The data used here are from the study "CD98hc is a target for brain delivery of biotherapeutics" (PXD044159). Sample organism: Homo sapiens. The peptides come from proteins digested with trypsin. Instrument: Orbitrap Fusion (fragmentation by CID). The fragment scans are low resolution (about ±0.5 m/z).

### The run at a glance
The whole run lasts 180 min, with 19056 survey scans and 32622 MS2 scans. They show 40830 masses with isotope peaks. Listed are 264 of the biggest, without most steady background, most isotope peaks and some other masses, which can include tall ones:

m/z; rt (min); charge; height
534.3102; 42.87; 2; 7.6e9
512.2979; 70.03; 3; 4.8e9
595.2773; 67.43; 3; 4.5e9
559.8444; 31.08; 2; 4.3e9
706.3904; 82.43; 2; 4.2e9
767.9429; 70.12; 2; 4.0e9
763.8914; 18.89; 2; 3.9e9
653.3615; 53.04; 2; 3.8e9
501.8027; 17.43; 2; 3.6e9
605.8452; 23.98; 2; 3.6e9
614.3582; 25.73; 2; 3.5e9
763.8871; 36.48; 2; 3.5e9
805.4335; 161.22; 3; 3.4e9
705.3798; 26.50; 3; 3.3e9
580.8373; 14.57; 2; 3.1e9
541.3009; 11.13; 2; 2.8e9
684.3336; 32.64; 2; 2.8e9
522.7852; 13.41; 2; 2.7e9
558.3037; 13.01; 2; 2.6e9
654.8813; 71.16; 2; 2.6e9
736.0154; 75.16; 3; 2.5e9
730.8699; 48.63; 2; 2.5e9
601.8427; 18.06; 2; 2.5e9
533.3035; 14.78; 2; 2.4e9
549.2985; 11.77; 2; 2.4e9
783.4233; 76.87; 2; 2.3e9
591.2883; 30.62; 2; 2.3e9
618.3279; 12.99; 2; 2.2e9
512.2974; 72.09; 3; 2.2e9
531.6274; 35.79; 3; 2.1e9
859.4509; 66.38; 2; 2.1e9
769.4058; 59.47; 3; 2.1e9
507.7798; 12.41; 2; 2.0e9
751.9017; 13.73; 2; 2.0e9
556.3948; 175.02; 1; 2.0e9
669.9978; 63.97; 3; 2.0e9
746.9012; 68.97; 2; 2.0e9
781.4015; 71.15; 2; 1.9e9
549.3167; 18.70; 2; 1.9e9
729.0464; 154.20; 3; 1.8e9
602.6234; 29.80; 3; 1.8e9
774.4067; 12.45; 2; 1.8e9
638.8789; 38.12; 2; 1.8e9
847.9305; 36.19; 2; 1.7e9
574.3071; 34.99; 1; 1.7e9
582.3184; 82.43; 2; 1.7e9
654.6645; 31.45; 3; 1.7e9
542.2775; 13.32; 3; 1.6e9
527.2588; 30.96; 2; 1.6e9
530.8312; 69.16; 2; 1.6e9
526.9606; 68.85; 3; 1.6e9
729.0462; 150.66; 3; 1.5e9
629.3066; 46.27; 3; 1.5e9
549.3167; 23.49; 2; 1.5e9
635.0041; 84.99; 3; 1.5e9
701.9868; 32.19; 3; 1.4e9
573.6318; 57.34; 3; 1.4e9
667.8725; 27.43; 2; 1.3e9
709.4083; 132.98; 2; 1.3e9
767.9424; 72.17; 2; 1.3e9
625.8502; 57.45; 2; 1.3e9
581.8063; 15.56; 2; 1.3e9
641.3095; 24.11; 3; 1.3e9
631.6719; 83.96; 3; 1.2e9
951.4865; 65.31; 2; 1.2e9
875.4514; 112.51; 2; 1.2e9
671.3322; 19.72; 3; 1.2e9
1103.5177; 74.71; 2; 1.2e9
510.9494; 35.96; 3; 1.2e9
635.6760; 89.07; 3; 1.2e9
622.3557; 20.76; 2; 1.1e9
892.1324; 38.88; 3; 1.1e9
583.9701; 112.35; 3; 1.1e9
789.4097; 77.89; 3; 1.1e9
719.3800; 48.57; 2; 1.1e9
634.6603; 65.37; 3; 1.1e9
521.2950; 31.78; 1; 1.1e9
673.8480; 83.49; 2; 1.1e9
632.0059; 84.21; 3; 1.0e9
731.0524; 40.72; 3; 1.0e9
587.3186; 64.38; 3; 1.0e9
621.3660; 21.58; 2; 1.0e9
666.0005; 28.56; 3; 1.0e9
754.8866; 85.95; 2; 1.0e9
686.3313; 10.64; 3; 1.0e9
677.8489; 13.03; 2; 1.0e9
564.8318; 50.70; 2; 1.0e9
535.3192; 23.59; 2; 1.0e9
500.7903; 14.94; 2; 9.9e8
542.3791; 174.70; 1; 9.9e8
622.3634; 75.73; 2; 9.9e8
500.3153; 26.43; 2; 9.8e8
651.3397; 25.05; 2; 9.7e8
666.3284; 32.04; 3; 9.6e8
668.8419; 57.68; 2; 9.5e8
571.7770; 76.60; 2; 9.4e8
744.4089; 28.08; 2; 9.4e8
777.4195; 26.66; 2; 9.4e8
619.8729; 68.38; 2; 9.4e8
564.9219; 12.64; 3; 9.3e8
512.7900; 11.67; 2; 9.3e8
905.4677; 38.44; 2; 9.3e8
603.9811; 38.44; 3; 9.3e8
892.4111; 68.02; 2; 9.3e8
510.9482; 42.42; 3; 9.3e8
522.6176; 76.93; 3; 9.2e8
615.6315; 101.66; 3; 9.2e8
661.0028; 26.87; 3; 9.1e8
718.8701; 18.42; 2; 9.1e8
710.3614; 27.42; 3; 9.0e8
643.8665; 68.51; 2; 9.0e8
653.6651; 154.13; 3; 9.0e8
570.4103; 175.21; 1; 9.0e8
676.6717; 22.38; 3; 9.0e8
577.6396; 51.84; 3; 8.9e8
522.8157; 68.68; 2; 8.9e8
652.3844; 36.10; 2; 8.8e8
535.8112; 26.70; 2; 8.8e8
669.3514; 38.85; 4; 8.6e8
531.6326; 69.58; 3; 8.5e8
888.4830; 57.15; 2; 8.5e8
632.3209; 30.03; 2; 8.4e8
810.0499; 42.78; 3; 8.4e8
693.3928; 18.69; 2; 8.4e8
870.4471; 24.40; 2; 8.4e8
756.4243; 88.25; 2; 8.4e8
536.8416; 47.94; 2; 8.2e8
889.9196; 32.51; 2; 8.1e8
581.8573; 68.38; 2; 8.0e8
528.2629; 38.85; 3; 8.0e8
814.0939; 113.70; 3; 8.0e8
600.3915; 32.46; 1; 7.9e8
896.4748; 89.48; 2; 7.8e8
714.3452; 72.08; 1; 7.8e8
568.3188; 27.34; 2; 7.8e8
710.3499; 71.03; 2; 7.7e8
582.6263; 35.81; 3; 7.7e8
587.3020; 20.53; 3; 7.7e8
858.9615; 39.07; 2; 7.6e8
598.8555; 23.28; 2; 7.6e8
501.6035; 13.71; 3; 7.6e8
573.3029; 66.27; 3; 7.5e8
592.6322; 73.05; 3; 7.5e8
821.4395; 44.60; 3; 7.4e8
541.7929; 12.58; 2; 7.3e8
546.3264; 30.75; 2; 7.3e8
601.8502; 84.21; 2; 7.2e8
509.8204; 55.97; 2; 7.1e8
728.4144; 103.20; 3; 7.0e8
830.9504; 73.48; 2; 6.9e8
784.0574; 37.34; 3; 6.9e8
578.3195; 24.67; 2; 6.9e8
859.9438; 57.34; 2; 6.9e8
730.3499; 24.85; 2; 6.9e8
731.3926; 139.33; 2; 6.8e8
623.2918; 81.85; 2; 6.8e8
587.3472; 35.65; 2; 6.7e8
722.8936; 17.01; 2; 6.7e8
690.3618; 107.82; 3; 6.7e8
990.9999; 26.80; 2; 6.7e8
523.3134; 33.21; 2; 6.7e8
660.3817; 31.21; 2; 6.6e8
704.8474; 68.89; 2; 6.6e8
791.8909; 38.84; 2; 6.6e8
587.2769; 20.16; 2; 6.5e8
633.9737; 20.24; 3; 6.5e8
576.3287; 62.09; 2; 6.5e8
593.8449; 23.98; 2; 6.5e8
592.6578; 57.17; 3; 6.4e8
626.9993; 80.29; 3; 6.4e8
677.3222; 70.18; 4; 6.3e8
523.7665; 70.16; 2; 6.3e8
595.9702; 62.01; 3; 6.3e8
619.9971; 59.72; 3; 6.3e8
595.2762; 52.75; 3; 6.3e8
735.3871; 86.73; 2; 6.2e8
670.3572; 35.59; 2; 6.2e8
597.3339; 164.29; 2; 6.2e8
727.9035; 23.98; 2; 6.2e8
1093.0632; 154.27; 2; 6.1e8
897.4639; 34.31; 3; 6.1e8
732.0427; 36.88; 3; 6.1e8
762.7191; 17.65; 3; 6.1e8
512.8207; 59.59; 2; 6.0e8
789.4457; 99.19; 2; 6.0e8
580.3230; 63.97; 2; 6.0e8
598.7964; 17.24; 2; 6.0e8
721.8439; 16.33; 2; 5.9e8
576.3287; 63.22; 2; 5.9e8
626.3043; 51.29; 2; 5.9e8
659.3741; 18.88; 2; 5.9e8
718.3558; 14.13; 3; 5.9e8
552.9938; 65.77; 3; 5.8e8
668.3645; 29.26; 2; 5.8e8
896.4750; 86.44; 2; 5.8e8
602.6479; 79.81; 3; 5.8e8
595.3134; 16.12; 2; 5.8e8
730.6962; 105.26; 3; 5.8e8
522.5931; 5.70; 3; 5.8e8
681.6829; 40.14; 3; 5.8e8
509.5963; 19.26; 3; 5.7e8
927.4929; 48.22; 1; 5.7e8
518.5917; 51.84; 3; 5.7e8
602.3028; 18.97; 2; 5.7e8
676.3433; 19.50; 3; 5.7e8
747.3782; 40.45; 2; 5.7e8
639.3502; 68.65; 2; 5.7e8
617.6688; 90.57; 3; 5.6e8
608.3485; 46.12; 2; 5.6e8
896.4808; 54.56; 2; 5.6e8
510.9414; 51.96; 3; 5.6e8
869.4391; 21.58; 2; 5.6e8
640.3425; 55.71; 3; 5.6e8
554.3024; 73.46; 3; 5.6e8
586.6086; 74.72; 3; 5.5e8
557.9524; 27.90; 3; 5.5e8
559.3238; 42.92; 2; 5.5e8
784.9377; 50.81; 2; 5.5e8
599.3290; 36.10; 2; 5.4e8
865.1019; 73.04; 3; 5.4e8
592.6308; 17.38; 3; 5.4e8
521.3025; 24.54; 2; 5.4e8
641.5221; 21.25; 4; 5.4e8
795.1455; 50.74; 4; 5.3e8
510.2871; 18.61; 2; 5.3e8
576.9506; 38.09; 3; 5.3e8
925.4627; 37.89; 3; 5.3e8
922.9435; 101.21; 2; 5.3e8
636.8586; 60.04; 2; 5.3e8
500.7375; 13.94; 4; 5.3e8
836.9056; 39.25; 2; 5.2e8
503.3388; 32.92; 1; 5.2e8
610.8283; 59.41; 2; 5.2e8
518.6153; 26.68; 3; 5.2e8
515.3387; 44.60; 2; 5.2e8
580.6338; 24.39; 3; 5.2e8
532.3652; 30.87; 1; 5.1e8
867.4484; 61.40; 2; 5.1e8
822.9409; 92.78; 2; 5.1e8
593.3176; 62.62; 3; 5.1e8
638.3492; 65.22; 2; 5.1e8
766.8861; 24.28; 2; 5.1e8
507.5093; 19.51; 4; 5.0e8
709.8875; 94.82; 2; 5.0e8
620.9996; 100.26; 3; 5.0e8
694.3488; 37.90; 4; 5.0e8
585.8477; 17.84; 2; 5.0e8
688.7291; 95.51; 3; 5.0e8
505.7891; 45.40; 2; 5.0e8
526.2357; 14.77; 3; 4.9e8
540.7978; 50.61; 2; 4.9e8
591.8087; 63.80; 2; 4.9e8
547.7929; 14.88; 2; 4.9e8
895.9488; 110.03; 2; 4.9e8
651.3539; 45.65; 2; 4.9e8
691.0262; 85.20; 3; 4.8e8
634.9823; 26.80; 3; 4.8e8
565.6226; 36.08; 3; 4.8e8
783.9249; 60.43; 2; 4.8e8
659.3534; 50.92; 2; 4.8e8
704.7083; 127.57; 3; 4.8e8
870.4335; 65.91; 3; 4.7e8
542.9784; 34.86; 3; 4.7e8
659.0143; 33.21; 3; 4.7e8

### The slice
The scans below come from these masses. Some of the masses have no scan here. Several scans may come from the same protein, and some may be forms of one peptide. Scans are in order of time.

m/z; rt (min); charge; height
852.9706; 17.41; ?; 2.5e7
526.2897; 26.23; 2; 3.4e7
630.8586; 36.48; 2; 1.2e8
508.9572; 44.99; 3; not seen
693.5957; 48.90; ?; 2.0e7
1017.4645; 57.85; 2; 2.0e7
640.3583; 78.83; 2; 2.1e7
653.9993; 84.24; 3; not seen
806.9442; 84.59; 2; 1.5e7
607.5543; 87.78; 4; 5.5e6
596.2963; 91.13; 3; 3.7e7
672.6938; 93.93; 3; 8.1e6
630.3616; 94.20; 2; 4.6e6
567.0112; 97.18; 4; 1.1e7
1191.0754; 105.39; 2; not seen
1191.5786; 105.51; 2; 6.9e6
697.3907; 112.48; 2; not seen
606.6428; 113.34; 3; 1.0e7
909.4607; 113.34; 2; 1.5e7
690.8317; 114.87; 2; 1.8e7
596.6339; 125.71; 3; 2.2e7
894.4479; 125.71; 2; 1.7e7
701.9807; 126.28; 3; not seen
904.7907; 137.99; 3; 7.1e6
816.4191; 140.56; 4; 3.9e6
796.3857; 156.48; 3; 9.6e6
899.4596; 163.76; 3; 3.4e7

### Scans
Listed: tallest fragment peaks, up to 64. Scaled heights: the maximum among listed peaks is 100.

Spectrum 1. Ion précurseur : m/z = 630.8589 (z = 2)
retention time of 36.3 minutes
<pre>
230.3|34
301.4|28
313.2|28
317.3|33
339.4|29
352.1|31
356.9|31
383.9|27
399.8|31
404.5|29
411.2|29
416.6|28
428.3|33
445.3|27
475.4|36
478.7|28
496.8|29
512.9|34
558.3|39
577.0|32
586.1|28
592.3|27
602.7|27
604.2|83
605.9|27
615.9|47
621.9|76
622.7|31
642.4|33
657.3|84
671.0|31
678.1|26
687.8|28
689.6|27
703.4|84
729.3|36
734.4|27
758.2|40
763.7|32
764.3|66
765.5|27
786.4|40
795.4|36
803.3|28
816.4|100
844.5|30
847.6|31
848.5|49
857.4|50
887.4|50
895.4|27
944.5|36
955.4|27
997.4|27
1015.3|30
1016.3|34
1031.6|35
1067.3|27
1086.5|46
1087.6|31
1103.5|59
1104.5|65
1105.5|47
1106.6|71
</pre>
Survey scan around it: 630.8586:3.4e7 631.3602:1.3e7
Leading candidate: [TMT6plex]-SSAEVIAQAR 99%
Ions assigned: b1 at 317.3, y4 at 445.3, y5 at 558.3, b4 at 604.2, prec-H2O 2+ at 621.9, y6 at 657.3, b5 at 703.4, y7 at 786.4, b6 at 816.4, y8 at 857.4, b7 at 887.4, y9 at 944.5, b9 at 1086.5, b9 iso1 at 1087.6

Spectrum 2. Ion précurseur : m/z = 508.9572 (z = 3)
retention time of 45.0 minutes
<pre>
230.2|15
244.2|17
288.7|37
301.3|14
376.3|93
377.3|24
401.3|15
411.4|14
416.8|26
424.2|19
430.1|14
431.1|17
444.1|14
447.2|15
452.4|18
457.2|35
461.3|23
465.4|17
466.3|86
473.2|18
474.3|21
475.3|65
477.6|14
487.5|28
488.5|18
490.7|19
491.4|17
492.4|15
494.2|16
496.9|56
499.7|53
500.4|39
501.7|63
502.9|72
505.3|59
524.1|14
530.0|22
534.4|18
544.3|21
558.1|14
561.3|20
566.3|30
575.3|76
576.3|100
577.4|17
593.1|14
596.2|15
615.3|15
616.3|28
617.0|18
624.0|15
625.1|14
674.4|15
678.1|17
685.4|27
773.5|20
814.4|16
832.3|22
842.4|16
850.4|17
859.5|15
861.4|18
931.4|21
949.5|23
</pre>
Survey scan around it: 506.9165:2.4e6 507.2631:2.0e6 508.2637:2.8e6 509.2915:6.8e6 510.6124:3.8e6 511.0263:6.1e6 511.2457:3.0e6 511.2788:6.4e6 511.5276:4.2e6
Leading candidate: EGVVHGVATVAEK[TMT6plex] 60% or other 40%
Ions assigned: y3 2+ at 288.7, y1 at 376.3, y1 iso1 at 377.3, y6 2+ at 424.2, y12 3+ or b10-H2O 2+ at 466.3, b10 2+ at 475.3, y2 at 505.3, b12 2+ at 575.3, y3 at 576.3, y3 iso1 at 577.4, b9 at 850.4, b10 at 949.5

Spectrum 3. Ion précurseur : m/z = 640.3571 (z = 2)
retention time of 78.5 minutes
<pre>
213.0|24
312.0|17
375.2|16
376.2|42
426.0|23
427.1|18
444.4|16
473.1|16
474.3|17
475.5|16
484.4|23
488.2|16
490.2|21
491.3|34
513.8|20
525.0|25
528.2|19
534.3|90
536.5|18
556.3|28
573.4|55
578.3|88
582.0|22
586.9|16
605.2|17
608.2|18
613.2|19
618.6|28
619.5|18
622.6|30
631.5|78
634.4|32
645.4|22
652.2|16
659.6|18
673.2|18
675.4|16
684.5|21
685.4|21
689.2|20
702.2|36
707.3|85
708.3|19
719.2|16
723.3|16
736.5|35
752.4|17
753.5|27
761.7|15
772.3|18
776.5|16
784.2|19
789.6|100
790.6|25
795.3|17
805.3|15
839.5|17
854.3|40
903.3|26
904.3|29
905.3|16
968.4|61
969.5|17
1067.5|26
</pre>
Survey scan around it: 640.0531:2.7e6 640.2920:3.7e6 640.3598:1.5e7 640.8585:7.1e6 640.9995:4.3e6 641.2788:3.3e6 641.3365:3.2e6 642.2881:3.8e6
Leading candidate: LVVNFESDK[TMT6plex] 99%
Ions assigned: b2 at 213.0, b3 at 312.0, y1 at 376.2, y2 at 491.3, y7 2+ at 534.3, b5-NH3 at 556.3, b5 at 573.4, y3 at 578.3, prec-H2O 2+ at 631.5, b6 at 702.2, y4 at 707.3, y4 iso1 at 708.3, b7-NH3 at 772.3, y5 at 854.3, b8 at 904.3, b8 iso1 at 905.3, y6 at 968.4, y6 iso1 at 969.5, y7 at 1067.5

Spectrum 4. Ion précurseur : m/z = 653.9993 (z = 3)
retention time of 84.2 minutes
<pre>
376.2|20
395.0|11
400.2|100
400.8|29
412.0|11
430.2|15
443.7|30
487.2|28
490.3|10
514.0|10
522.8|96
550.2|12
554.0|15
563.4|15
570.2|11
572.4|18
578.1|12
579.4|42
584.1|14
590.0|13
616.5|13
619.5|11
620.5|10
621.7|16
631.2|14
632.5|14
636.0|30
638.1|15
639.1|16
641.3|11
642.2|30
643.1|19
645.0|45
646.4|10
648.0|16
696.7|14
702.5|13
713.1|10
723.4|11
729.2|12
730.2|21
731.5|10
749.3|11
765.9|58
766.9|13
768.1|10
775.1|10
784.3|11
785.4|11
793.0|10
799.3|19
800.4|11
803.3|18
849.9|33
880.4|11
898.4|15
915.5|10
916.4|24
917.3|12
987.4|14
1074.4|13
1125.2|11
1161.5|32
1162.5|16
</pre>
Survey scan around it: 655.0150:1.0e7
Leading candidate: SSSPAPEFLASSPPDNK[TMT6plex] 99%
Ions assigned: y1 at 376.2, y5 2+ at 400.2, b5 at 430.2, y6 2+ at 443.7, y7 2+ at 487.2, y2 at 490.3, y8 2+ at 522.8, y9 2+ at 579.4, prec-H2O 3+ at 648.0, y4 at 702.5, y12 2+ at 765.9, y5 at 799.3, y5 iso1 at 800.4, b8 at 803.3, y14 2+ at 849.9, b9-H2O at 898.4, b9 at 916.4, b9 iso1 at 917.3, b10 at 987.4, b11 at 1074.4, b12 at 1161.5, b12 iso1 at 1162.5

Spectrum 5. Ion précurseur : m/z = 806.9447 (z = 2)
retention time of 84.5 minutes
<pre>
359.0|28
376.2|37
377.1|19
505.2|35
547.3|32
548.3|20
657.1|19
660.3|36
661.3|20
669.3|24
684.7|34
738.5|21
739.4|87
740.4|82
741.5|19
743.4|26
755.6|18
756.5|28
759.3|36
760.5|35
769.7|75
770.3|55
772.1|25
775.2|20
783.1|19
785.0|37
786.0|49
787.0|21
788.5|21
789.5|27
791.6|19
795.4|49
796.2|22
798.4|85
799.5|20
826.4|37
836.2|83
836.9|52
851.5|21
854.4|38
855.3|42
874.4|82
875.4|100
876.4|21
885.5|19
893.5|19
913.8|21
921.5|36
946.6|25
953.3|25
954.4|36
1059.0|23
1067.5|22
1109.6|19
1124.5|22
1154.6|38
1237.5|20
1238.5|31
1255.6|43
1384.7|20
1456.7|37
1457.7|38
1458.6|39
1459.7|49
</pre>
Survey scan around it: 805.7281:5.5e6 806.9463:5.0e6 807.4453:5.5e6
Leading candidate: [TMT6plex]-ETSLVDAYEK[TMT6plex] 99%
Ions assigned: b1 at 359.0, y1 at 376.2, y2 at 505.2, b3 at 547.3, b4 at 660.3, b4 iso1 at 661.3, y4 at 739.4, b5 at 759.3, y5 at 854.4, b6 at 874.4, y6 at 953.3, b9 at 1237.5

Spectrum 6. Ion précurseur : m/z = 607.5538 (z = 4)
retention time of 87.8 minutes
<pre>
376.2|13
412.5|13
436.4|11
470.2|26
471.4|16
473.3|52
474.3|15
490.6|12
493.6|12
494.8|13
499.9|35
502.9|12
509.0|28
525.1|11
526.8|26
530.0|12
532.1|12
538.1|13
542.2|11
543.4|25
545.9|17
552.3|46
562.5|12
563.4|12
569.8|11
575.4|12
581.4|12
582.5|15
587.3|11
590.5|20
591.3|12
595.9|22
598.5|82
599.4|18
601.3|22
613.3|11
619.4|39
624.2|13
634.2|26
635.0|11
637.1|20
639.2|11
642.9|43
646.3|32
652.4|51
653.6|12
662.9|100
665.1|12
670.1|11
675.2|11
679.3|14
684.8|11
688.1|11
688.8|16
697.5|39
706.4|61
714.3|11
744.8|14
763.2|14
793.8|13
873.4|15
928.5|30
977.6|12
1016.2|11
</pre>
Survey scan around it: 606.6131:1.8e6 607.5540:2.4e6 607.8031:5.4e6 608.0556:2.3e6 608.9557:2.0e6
Leading candidate: DLHESSFSLSGSQIDDHVPK[TMT6plex] 99%
Ions assigned: y1 at 376.2, y2 at 473.3, y2 iso1 at 474.3, b9 2+ or y12 3+ at 509.0, b10 2+ at 552.3, b17 3+ at 619.4, b12 2+ at 624.2, b18 3+ at 652.4, y10 2+ at 662.9, y11 2+ at 706.4, b14 2+ at 744.8, y12 2+ at 763.2, b17 2+ at 928.5

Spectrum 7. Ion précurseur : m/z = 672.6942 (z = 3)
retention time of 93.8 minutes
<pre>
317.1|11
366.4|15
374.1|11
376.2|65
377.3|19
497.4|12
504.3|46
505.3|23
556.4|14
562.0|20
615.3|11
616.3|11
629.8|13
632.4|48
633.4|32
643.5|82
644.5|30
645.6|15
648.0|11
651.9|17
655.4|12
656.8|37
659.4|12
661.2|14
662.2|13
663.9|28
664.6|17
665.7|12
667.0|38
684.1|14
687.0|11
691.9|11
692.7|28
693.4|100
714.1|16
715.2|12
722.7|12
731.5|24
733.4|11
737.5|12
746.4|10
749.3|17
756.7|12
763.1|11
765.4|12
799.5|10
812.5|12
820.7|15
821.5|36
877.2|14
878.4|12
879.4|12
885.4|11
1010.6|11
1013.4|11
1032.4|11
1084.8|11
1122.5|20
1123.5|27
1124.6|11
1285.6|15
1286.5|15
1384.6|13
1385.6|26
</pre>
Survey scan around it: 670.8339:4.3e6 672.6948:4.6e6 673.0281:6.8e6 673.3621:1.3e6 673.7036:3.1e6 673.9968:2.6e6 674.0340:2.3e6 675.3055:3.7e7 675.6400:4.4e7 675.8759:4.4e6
Leading candidate: [TMT6plex]-TYAAIEDEYVQQK[TMT6plex] 99%
Ions assigned: y1 at 376.2, y1 iso1 at 377.3, b7 2+ at 497.4, y2 at 504.3, b8 2+ at 562.0, y3-NH3 at 615.3, y3 at 632.4, b9 2+ at 643.5, prec-H2O 3+ at 667.0, y4 at 731.5, b5 at 749.3, b8 at 1122.5, b9 at 1285.6, b10 at 1384.6

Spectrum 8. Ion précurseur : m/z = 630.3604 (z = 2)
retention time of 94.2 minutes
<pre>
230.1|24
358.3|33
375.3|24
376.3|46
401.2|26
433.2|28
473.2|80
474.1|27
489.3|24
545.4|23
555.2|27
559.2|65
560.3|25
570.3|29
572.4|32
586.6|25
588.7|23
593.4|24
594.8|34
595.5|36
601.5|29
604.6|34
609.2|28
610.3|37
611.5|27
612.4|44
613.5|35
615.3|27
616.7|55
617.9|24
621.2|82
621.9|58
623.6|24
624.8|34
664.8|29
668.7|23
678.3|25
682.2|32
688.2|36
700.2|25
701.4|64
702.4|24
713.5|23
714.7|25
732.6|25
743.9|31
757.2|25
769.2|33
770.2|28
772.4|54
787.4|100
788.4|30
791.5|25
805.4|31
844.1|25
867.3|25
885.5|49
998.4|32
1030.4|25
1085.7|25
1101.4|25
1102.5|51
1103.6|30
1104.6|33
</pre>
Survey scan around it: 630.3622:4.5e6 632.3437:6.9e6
Leading candidate: [TMT6plex]-QDVEALLSR 99%
Ions assigned: b1 at 358.3, y3 at 375.3, b2 at 473.2, b2 iso1 at 474.1, b3-NH3 at 555.2, y5 at 559.2, y5 iso1 at 560.3, b3 at 572.4, prec-H2O 2+ at 621.2, y6 at 688.2, b4 at 701.4, b4 iso1 at 702.4, b5 at 772.4, y7 at 787.4, y7 iso1 at 788.4, b6 at 885.5, b7 at 998.4, b8 at 1085.7

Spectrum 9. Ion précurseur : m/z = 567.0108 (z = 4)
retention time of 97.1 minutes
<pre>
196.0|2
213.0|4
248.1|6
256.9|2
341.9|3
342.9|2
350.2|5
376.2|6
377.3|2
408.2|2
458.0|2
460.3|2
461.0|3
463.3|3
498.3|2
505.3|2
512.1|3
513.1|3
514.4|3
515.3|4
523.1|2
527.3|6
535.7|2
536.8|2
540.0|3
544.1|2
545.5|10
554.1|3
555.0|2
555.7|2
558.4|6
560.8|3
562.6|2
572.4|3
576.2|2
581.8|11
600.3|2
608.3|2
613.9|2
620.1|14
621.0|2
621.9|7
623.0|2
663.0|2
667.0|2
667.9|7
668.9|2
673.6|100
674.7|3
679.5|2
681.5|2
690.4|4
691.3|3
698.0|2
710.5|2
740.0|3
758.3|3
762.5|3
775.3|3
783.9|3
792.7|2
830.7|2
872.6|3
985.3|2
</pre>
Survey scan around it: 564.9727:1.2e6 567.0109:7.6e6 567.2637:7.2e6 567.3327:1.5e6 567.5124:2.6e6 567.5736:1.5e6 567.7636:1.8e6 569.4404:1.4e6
Leading candidate: SC[Carbamidomethyl]C[Carbamidomethyl]DYSLHVDISEWHK[TMT6plex] 99%
Ions assigned: b2 at 248.1, y1 at 376.2, y1 iso1 at 377.3, b3 at 408.2, b4 at 523.1, y12 3+ at 581.8, y13 3+ at 620.1, y8 2+ at 621.9, y14 3+ at 673.6, y3-H2O at 681.5, y9 2+ at 690.4

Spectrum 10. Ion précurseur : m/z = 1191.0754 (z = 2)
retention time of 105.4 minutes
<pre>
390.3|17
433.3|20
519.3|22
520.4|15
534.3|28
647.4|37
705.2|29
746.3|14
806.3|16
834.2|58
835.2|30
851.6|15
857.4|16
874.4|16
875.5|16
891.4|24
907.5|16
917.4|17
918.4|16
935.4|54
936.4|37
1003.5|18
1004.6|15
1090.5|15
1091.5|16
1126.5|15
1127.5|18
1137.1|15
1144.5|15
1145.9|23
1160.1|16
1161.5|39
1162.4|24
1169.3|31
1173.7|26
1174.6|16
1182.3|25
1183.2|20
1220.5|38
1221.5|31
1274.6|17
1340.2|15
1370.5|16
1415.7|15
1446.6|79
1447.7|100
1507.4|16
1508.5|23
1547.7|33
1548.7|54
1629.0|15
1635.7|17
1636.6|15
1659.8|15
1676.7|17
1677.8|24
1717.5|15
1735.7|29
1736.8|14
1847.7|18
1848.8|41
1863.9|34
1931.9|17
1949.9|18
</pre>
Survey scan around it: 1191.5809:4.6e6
Leading candidate: [TMT6plex]-C[Carbamidomethyl]EWETPEGC[Carbamidomethyl]EQVLTGK[TMT6plex] 99%
Ions assigned: y2 at 433.3, b2 at 519.3, y3 at 534.3, y4 at 647.4, b3 at 705.2, y5 at 746.3, a4 at 806.3, b4 at 834.2, b4 iso1 at 835.2, y6-NH3 at 857.4, y6 at 874.4, b5-H2O at 917.4, b5 at 935.4, b5 iso1 at 936.4, y7 at 1003.5, b7 at 1161.5, b7 iso1 at 1162.4, prec-H2O 2+ at 1182.3, y9 at 1220.5, y9 iso1 at 1221.5, y11 at 1446.6, b10 at 1507.4, y12 at 1547.7, y13-NH3 at 1659.8, y13 at 1676.7, b13 at 1847.7

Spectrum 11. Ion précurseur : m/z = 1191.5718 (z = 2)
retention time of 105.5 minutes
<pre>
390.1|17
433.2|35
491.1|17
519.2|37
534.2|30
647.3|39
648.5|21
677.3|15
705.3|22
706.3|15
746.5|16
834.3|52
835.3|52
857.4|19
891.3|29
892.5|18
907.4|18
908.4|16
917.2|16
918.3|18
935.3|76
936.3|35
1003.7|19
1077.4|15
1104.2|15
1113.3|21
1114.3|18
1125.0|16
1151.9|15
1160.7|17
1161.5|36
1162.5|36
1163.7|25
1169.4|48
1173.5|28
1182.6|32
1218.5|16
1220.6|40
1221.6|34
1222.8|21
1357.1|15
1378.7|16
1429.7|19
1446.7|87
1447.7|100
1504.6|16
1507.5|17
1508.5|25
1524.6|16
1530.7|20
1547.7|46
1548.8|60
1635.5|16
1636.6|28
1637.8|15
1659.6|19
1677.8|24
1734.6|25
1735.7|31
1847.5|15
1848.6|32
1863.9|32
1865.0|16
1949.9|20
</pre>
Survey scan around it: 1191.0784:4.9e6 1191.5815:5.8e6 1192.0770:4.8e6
Against scan 10, this peptide measures about 0.99 Da heavier. Recurring here: scan 10's b4, b5, b7, b10, y2, y3, y4 and y5.
Leading candidate: [TMT6plex]-C[Carbamidomethyl]EWETPEGC[Carbamidomethyl]EQ[Deamidated]VLTGK[TMT6plex] 60% or [TMT6plex]-C[Carbamidomethyl]EWETPEGC[Carbamidomethyl]EQVLTGK[TMT6plex] isolated at M+1 20% or other 20%
Ions assigned for the first candidate: b1 at 390.1, y2 at 433.2, a2 at 491.1, b2 at 519.2, y3 at 534.2, y4 at 647.3, y4 iso1 at 648.5, a3 at 677.3, b3 at 705.3, y5 at 746.5, b4 at 834.3, y6-H2O at 857.4, a5 at 907.4, b5-NH3 at 918.3, b5 at 935.3, b5 iso1 at 936.3, b7 at 1161.5, prec-H2O 2+ at 1182.6, b8 at 1218.5, y9 at 1221.6, b9 at 1378.7, y11-H2O at 1429.7, y11 at 1447.7, b10 at 1507.5, y12-H2O at 1530.7, y12 at 1548.8, b11 at 1636.6, b11 iso1 at 1637.8, y13 at 1677.8, b12 at 1735.7, b13 at 1848.6, y14 at 1863.9, y14 iso1 at 1865.0, b14 at 1949.9

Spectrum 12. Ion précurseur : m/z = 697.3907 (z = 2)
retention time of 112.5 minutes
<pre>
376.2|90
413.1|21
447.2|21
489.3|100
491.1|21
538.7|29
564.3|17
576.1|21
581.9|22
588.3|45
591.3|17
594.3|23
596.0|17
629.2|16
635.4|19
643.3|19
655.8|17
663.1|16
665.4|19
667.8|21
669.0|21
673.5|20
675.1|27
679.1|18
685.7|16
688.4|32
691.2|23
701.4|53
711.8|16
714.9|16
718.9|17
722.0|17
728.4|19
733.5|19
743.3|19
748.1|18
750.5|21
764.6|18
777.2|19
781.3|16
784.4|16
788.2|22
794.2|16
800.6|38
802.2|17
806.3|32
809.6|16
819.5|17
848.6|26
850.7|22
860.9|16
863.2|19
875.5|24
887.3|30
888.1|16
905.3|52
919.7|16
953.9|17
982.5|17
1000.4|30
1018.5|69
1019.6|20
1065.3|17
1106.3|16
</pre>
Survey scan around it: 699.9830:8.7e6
Leading candidate: EEGDYVLVLK[TMT6plex] 99%
Ions assigned: y1 at 376.2, b4-H2O at 413.1, y2 at 489.3, b5-H2O at 576.1, y3 at 588.3, prec-H2O 2+ at 688.4, y4 at 701.4, y5 at 800.6, b7 at 806.3, b8 at 905.3, b9-H2O at 1000.4, b9 at 1018.5, b9 iso1 at 1019.6

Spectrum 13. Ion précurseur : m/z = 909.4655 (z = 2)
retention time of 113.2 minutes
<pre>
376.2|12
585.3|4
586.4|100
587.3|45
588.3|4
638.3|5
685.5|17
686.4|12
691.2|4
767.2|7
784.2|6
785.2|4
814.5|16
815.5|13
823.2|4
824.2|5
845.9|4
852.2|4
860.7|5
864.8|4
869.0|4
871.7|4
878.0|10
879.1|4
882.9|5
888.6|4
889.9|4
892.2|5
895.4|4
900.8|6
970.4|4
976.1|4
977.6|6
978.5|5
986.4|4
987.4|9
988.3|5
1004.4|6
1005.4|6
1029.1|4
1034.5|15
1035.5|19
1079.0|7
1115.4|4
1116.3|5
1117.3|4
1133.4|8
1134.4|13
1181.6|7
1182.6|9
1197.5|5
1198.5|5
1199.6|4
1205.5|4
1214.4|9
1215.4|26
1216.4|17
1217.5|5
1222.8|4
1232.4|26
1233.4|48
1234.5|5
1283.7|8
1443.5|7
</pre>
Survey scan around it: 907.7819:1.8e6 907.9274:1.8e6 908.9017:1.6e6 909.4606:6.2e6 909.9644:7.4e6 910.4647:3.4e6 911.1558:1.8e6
Leading candidate: YNEETFGYEVPIK[TMT6plex] 90%
Ions assigned: y1 at 376.2, y3 at 586.4, y3 iso1 at 587.3, y4 at 685.5, b6-NH3 at 767.2, b6 at 784.2, y5 at 814.5, b7-NH3 at 824.2, y6 at 977.6, b8-H2O at 986.4, b8-NH3 at 987.4, b8-NH3 iso1 at 988.3, b8 at 1004.4, y7 at 1034.5, b9-H2O at 1115.4, b9-NH3 at 1116.3, b9-NH3 iso1 at 1117.3, b9 at 1133.4, y8 at 1181.6, b10-H2O at 1214.4, b10-NH3 at 1215.4, b10-NH3 iso1 at 1216.4, b10 at 1232.4

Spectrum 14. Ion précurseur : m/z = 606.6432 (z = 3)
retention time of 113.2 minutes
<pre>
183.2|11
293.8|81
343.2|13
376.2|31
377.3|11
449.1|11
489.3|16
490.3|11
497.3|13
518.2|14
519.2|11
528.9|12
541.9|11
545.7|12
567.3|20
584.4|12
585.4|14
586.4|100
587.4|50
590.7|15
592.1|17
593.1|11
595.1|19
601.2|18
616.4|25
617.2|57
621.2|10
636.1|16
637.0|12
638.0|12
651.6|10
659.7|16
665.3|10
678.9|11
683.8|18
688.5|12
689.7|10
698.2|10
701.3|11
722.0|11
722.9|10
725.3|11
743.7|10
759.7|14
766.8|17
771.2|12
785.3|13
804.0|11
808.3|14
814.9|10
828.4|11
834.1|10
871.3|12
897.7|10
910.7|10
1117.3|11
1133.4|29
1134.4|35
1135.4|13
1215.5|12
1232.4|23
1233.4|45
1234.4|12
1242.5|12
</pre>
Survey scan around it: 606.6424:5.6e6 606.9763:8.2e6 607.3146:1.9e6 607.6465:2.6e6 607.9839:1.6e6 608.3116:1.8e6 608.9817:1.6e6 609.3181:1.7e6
Same neutral mass as scan 13, at another charge and at about the same time. The peaks in common include scan 13's b9, b10, y1 and y3.
Leading candidate: YNEETFGYEVPIK[TMT6plex] 99%
Ions assigned: y3 2+ at 293.8, y4 2+ at 343.2, y1 at 376.2, y1 iso1 at 377.3, y2 at 489.3, y7 2+ or b4-H2O at 518.2, b9 2+ at 567.3, y3 at 586.4, y3 iso1 at 587.4, b10 2+ at 617.2, b11 2+ at 665.3, b12 2+ at 722.0, y12 2+ at 828.4, b9 at 1133.4, b10 at 1232.4

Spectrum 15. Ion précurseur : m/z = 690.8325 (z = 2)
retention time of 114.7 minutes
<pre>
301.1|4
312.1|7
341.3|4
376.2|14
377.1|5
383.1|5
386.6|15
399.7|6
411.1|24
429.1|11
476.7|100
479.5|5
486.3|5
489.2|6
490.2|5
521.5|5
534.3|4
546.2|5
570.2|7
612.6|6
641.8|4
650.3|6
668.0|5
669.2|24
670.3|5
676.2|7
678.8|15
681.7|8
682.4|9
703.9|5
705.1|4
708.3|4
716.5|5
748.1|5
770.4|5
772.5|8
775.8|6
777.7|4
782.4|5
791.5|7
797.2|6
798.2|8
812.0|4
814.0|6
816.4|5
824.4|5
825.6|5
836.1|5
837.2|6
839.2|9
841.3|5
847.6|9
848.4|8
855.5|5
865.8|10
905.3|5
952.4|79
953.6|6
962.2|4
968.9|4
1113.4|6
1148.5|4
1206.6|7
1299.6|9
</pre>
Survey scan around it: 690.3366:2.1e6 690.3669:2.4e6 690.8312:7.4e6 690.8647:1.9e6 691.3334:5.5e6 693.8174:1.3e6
Leading candidate: not identified

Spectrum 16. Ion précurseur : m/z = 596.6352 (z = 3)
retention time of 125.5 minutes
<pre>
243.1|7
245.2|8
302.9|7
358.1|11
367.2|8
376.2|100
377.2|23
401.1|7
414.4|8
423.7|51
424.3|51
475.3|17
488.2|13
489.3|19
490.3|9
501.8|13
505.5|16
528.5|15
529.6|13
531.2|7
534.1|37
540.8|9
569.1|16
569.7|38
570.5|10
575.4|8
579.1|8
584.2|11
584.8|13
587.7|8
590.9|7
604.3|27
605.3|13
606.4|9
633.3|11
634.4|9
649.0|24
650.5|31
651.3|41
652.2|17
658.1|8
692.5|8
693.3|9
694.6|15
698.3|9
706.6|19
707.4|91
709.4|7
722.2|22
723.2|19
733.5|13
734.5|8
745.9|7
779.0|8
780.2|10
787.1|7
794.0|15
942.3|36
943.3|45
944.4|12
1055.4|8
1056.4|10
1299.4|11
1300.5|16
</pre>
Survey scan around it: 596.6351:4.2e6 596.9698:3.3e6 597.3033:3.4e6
Leading candidate: SDPTSYAGYIEDLK[TMT6plex] 99%
Ions assigned: y3 2+ at 302.9, y4 2+ at 367.2, y1 at 376.2, y1 iso1 at 377.2, b4 at 401.1, y5 2+ at 423.7, b5 at 488.2, y2 at 489.3, y6 2+ at 505.5, y7 2+ at 534.1, y8 2+ at 569.7, prec-H2O 3+ at 590.9, y3 at 604.3, y3 iso1 at 605.3, b6-H2O at 633.3, b12 2+ or y9 2+ at 650.5, y10 2+ at 694.6, b7 at 722.2, y4 at 733.5, b9 at 942.3, b10 at 1055.4, b12 at 1299.4

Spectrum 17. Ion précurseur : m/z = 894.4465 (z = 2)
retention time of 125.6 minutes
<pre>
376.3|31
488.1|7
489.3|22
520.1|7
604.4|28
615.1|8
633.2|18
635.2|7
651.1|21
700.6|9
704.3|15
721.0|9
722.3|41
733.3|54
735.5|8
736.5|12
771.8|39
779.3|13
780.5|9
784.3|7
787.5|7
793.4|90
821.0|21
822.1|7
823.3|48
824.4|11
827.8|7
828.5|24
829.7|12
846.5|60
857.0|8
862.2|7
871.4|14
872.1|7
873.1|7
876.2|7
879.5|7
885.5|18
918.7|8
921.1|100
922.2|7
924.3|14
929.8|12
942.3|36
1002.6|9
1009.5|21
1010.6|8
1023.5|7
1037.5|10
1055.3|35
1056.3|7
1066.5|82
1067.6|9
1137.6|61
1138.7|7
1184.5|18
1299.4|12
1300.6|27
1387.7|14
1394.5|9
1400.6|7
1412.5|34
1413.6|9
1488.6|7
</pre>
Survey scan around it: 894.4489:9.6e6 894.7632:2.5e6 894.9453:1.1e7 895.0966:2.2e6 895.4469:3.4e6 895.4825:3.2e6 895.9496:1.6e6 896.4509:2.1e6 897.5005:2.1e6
Same neutral mass as scan 16, at another charge and at about the same time. Recurring here: scan 16's b7, b9, b10, b12, y1, y2, y3 and y4.
Leading candidate: SDPTSYAGYIEDLK[TMT6plex] 99%
Ions assigned: y1 at 376.3, b5 at 488.1, y2 at 489.3, y3 at 604.4, b6-H2O at 633.2, b6 at 651.1, b7-H2O at 704.3, b7 at 722.3, y4 at 733.3, b8 at 779.3, y12 2+ at 793.4, y5-H2O at 828.5, y5 at 846.5, prec-H2O 2+ at 885.5, b9-H2O at 924.3, b9 at 942.3, y6 at 1009.5, y6 iso1 at 1010.6, b10-H2O at 1037.5, b10 at 1055.3, b10 iso1 at 1056.3, y7 at 1066.5, y7 iso1 at 1067.6, y8 at 1137.6, y8 iso1 at 1138.7, b11 at 1184.5, b12 at 1299.4, y9 at 1300.6, y10 at 1387.7, b13-H2O at 1394.5, b13 at 1412.5, b13 iso1 at 1413.6, y11 at 1488.6

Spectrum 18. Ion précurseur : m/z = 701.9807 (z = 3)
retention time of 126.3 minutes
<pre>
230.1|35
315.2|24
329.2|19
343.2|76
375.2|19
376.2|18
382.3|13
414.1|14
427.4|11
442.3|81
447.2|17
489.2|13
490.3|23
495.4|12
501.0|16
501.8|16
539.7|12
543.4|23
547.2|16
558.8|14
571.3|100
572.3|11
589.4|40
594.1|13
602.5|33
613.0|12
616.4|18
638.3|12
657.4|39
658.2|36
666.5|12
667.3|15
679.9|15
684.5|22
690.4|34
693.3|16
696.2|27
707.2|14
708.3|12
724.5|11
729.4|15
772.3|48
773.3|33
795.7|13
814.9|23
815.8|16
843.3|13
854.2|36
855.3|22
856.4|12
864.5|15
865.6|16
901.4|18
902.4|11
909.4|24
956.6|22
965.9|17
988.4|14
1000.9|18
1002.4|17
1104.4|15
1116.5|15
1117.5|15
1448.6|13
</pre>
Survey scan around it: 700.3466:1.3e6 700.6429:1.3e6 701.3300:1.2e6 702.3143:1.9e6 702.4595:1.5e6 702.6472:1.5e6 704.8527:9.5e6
Leading candidate: [TMT6plex]-GEMC[Carbamidomethyl]FFDSEDPANSLR 99%
Ions assigned: y6 2+ at 329.2, y3 at 375.2, y8-H2O 2+ at 442.3, y4 at 489.2, b3 at 547.2, b8 2+ at 602.5, y6 at 657.4, y12-H2O 2+ at 690.4, prec-H2O 3+ at 696.2, b4 at 707.2, b10 2+ at 724.5, y7 at 772.3, b5 at 854.2, b5 iso1 at 855.3, b13 2+ at 865.6, y8 at 901.4, y8 iso1 at 902.4, y9 at 988.4, b7 at 1116.5

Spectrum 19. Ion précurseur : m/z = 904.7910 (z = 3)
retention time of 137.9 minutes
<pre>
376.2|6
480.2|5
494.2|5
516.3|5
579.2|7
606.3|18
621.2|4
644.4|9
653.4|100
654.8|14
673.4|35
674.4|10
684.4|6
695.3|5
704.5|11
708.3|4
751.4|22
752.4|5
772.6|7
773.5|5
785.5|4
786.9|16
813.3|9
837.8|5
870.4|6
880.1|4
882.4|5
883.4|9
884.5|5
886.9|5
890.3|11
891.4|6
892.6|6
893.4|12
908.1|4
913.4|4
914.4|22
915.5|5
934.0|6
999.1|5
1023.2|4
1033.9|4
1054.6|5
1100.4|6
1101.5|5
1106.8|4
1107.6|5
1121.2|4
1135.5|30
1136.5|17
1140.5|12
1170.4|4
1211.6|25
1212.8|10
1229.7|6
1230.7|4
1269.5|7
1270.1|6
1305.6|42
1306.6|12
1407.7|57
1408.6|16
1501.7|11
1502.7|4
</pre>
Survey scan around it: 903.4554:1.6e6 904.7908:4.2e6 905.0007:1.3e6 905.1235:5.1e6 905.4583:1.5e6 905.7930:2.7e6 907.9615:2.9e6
Leading candidate: [TMT6plex]-DPLEETPEAPVPTNM[Oxidation]STAADLLR 90%
Ions assigned: y4 at 516.3, b9 2+ at 606.3, y12-H2O 2+ at 644.4, y12 2+ at 653.4, b10 2+ at 654.8, b4 at 684.4, b11-H2O 2+ at 695.3, b11 2+ at 704.5, y14 2+ at 751.4, y15 2+ at 786.9, b5 at 813.3, b6 at 914.4, b6 iso1 at 915.5, b15 2+ at 934.0, b18-H2O 2+ at 1054.6, y10 at 1107.6, b8 at 1140.5, b9 at 1211.6, b9 iso1 at 1212.8, b22 2+ at 1269.5, y12 at 1305.6, y12 iso1 at 1306.6, b11 at 1407.7, b11 iso1 at 1408.6, y14 at 1501.7, y14 iso1 at 1502.7

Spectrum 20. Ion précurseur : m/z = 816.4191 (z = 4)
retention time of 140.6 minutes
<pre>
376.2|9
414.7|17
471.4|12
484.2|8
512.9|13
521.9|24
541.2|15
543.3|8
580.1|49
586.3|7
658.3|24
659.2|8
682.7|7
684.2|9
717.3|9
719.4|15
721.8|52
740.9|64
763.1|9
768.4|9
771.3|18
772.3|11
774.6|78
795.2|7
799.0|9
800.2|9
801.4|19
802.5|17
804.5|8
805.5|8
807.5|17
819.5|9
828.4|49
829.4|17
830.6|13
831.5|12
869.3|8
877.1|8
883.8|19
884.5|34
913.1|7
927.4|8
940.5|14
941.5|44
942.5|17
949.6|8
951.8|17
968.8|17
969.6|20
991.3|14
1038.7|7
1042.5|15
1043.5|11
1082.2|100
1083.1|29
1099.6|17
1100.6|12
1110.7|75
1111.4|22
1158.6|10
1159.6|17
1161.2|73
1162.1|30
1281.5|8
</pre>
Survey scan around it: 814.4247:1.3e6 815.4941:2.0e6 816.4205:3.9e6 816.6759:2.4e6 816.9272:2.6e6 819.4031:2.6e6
Leading candidate: [TMT6plex]-EALDLGITGPEGIEISRPEELEAEATHR isolated at M+1 85% or other 15%
Ions assigned: y4 at 484.2, b3 at 543.3, b4 at 658.3, b4 iso1 at 659.2, y6 at 684.2, y12 2+ at 719.4, y19 3+ at 721.8, y20 3+ at 740.9, b5 at 771.3, b5 iso1 at 772.3, y21 3+ at 774.6, y7-H2O at 795.2, y14 2+ at 819.5, b6 at 828.4, b6 iso1 at 829.4, y15 2+ at 883.8, b16 2+ at 913.1, y16 2+ at 940.5, b7 at 941.5, b7 iso1 at 942.5, y17 2+ or y27 3+ at 968.8, b17 2+ at 991.3, b8 at 1042.5, b8 iso1 at 1043.5, y19 2+ at 1082.2, b9 at 1099.6, b9 iso1 at 1100.6, y20 2+ at 1110.7, b20-H2O 2+ at 1159.6, y21 2+ at 1161.2, y11 at 1281.5

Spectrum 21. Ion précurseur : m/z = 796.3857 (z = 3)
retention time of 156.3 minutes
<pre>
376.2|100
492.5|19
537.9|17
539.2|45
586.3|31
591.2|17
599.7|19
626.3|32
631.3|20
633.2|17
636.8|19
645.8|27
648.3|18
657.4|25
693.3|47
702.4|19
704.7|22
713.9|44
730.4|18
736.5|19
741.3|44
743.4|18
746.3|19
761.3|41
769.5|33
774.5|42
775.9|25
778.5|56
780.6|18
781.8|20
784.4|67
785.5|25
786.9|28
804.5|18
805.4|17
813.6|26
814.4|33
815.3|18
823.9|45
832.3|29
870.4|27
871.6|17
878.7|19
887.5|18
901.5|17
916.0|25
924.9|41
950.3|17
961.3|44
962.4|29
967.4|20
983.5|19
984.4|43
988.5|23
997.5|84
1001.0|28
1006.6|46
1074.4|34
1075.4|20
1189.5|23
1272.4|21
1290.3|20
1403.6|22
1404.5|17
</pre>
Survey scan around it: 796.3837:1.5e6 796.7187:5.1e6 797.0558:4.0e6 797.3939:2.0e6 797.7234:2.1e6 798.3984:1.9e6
Leading candidate: QAFDDAIAELDTLNEDSYK[TMT6plex] 99%
Ions assigned: y1 at 376.2, b10 2+ at 537.9, y2 at 539.2, b11-H2O 2+ at 586.3, y3 at 626.3, b12-H2O 2+ at 636.8, b12 2+ at 645.8, b6 or y9-H2O 2+ at 648.3, y9 2+ at 657.4, b13-H2O 2+ at 693.3, b13 2+ at 702.4, y10 2+ at 713.9, y4 at 741.3, b7 at 761.3, y11 2+ at 778.5, y12 2+ at 814.4, b15 2+ at 823.9, b8 at 832.3, y5 at 870.4, y5 iso1 at 871.6, b17-H2O 2+ at 916.0, b17 2+ at 924.9, b9 at 961.3, b9 iso1 at 962.4, y6-NH3 at 967.4, y6 at 984.4, b18-H2O 2+ at 997.5, b18 2+ at 1006.6, b10 at 1074.4, b10 iso1 at 1075.4, b11 at 1189.5, b12-H2O at 1272.4, b13 at 1403.6, b13 iso1 at 1404.5

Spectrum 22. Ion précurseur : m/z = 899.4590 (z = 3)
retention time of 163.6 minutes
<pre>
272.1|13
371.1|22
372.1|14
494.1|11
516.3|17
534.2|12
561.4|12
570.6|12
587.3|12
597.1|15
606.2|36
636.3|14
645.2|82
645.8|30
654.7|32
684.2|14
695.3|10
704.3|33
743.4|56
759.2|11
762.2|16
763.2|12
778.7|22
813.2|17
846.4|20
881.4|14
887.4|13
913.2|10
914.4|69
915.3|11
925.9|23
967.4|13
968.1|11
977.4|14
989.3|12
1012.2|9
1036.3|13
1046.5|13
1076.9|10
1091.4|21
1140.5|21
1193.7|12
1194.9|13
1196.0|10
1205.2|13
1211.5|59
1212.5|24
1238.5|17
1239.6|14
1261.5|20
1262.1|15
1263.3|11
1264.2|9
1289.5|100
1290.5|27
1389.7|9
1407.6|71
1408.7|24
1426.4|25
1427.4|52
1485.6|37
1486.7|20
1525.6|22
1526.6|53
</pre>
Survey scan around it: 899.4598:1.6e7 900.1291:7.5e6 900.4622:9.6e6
Against scan 19, the neutral mass is about 16.00 Da lighter. Shared peaks include scan 19's b6, b8, b9, b9 2+, b10 2+, b11, b11 2+ and y4. Moved by the same mass, divided by the ion's charge: scan 19's b15 2+ to 925.9, b22 2+ to 1261.5, y10 to 1091.4, y12 to 1289.5, y12 2+ to 645.2.
Leading candidate: [TMT6plex]-DPLEETPEAPVPTNMSTAADLLR 99%
Ions assigned: y4 at 516.3, y5 at 587.3, b9 2+ at 606.2, y12-H2O 2+ at 636.3, y12 2+ at 645.2, b10 2+ at 654.7, b4 at 684.2, y13 2+ or b11-H2O 2+ at 695.3, b11 2+ at 704.3, y14 2+ at 743.4, y7 at 759.2, y15 2+ at 778.7, b5 at 813.2, y8 at 846.4, b6 at 914.4, b6 iso1 at 915.3, b15 2+ at 925.9, y9 at 977.4, b18-H2O 2+ at 1046.5, y10 at 1091.4, b8 at 1140.5, b21 2+ at 1205.2, b9 at 1211.5, b9 iso1 at 1212.5, b22 2+ at 1261.5, y12 at 1289.5, b11 at 1407.6, b11 iso1 at 1408.7, y14 at 1485.6, y14 iso1 at 1486.7

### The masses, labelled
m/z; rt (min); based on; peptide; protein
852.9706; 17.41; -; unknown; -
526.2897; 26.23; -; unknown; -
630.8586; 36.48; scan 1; [TMT6plex]-SSAEVIAQAR; DPYSL2
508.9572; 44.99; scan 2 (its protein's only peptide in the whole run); EGVVHGVATVAEK[TMT6plex] (uncertain); SNCA, if the peptide is right (rests on one peptide)
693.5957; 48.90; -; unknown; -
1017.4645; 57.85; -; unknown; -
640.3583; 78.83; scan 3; LVVNFESDK[TMT6plex]; TGM2
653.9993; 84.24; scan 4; SSSPAPEFLASSPPDNK[TMT6plex]; FARP1
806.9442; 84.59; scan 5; [TMT6plex]-ETSLVDAYEK[TMT6plex]; DPYSL5
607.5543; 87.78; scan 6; DLHESSFSLSGSQIDDHVPK[TMT6plex]; DPYSL5
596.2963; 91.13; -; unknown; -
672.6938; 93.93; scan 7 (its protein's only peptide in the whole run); [TMT6plex]-TYAAIEDEYVQQK[TMT6plex]; APOL3 (rests on one peptide)
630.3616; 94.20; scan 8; [TMT6plex]-QDVEALLSR; ITM2A
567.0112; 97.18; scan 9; SC[Carbamidomethyl]C[Carbamidomethyl]DYSLHVDISEWHK[TMT6plex]; DPYSL2
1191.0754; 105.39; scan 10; [TMT6plex]-C[Carbamidomethyl]EWETPEGC[Carbamidomethyl]EQVLTGK[TMT6plex]; C4BPA
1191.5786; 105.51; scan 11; [TMT6plex]-C[Carbamidomethyl]EWETPEGC[Carbamidomethyl]EQ[Deamidated]VLTGK[TMT6plex] (uncertain); C4BPA, if the peptide is right
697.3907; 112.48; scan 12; EEGDYVLVLK[TMT6plex]; MLEC
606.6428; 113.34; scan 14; YNEETFGYEVPIK[TMT6plex]; MLEC
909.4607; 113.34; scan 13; YNEETFGYEVPIK[TMT6plex]; MLEC
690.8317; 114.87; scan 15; unknown; -
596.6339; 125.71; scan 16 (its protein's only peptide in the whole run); SDPTSYAGYIEDLK[TMT6plex]; ATP1B3 (rests on one peptide)
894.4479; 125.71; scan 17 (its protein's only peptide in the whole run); SDPTSYAGYIEDLK[TMT6plex]; ATP1B3 (rests on one peptide)
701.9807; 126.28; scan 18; [TMT6plex]-GEMC[Carbamidomethyl]FFDSEDPANSLR; ITM2A
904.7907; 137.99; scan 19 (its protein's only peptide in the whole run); [TMT6plex]-DPLEETPEAPVPTNM[Oxidation]STAADLLR; TNS2 (rests on one peptide)
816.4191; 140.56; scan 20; [TMT6plex]-EALDLGITGPEGIEISRPEELEAEATHR isolated at M+1; DPYSL5
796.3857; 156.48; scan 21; QAFDDAIAELDTLNEDSYK[TMT6plex]; YWHAH
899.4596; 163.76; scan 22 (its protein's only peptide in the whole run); [TMT6plex]-DPLEETPEAPVPTNMSTAADLLR; TNS2 (rests on one peptide)

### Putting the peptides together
- Scans 1 and 9: 2 peptides of Dihydropyrimidinase-related protein 2 (DPYSL2, Q16555). These scans cover residues 131-146 and 259-268 of its 572 residues.
- Scans 5, 6 and 20: 3 peptides of Dihydropyrimidinase-related protein 5 (DPYSL5, Q9BPU6). These scans cover residues 106-115, 204-231 and 527-546 of its 564 residues.
- Scans 8 and 18: 2 peptides of Integral membrane protein 2A (ITM2A, O43736). These scans cover residues 19-27 and 87-102 of its 263 residues.
- Scans 12, 13 and 14: 2 peptides of Malectin (MLEC, Q14165). These scans cover residues 104-126 of its 292 residues.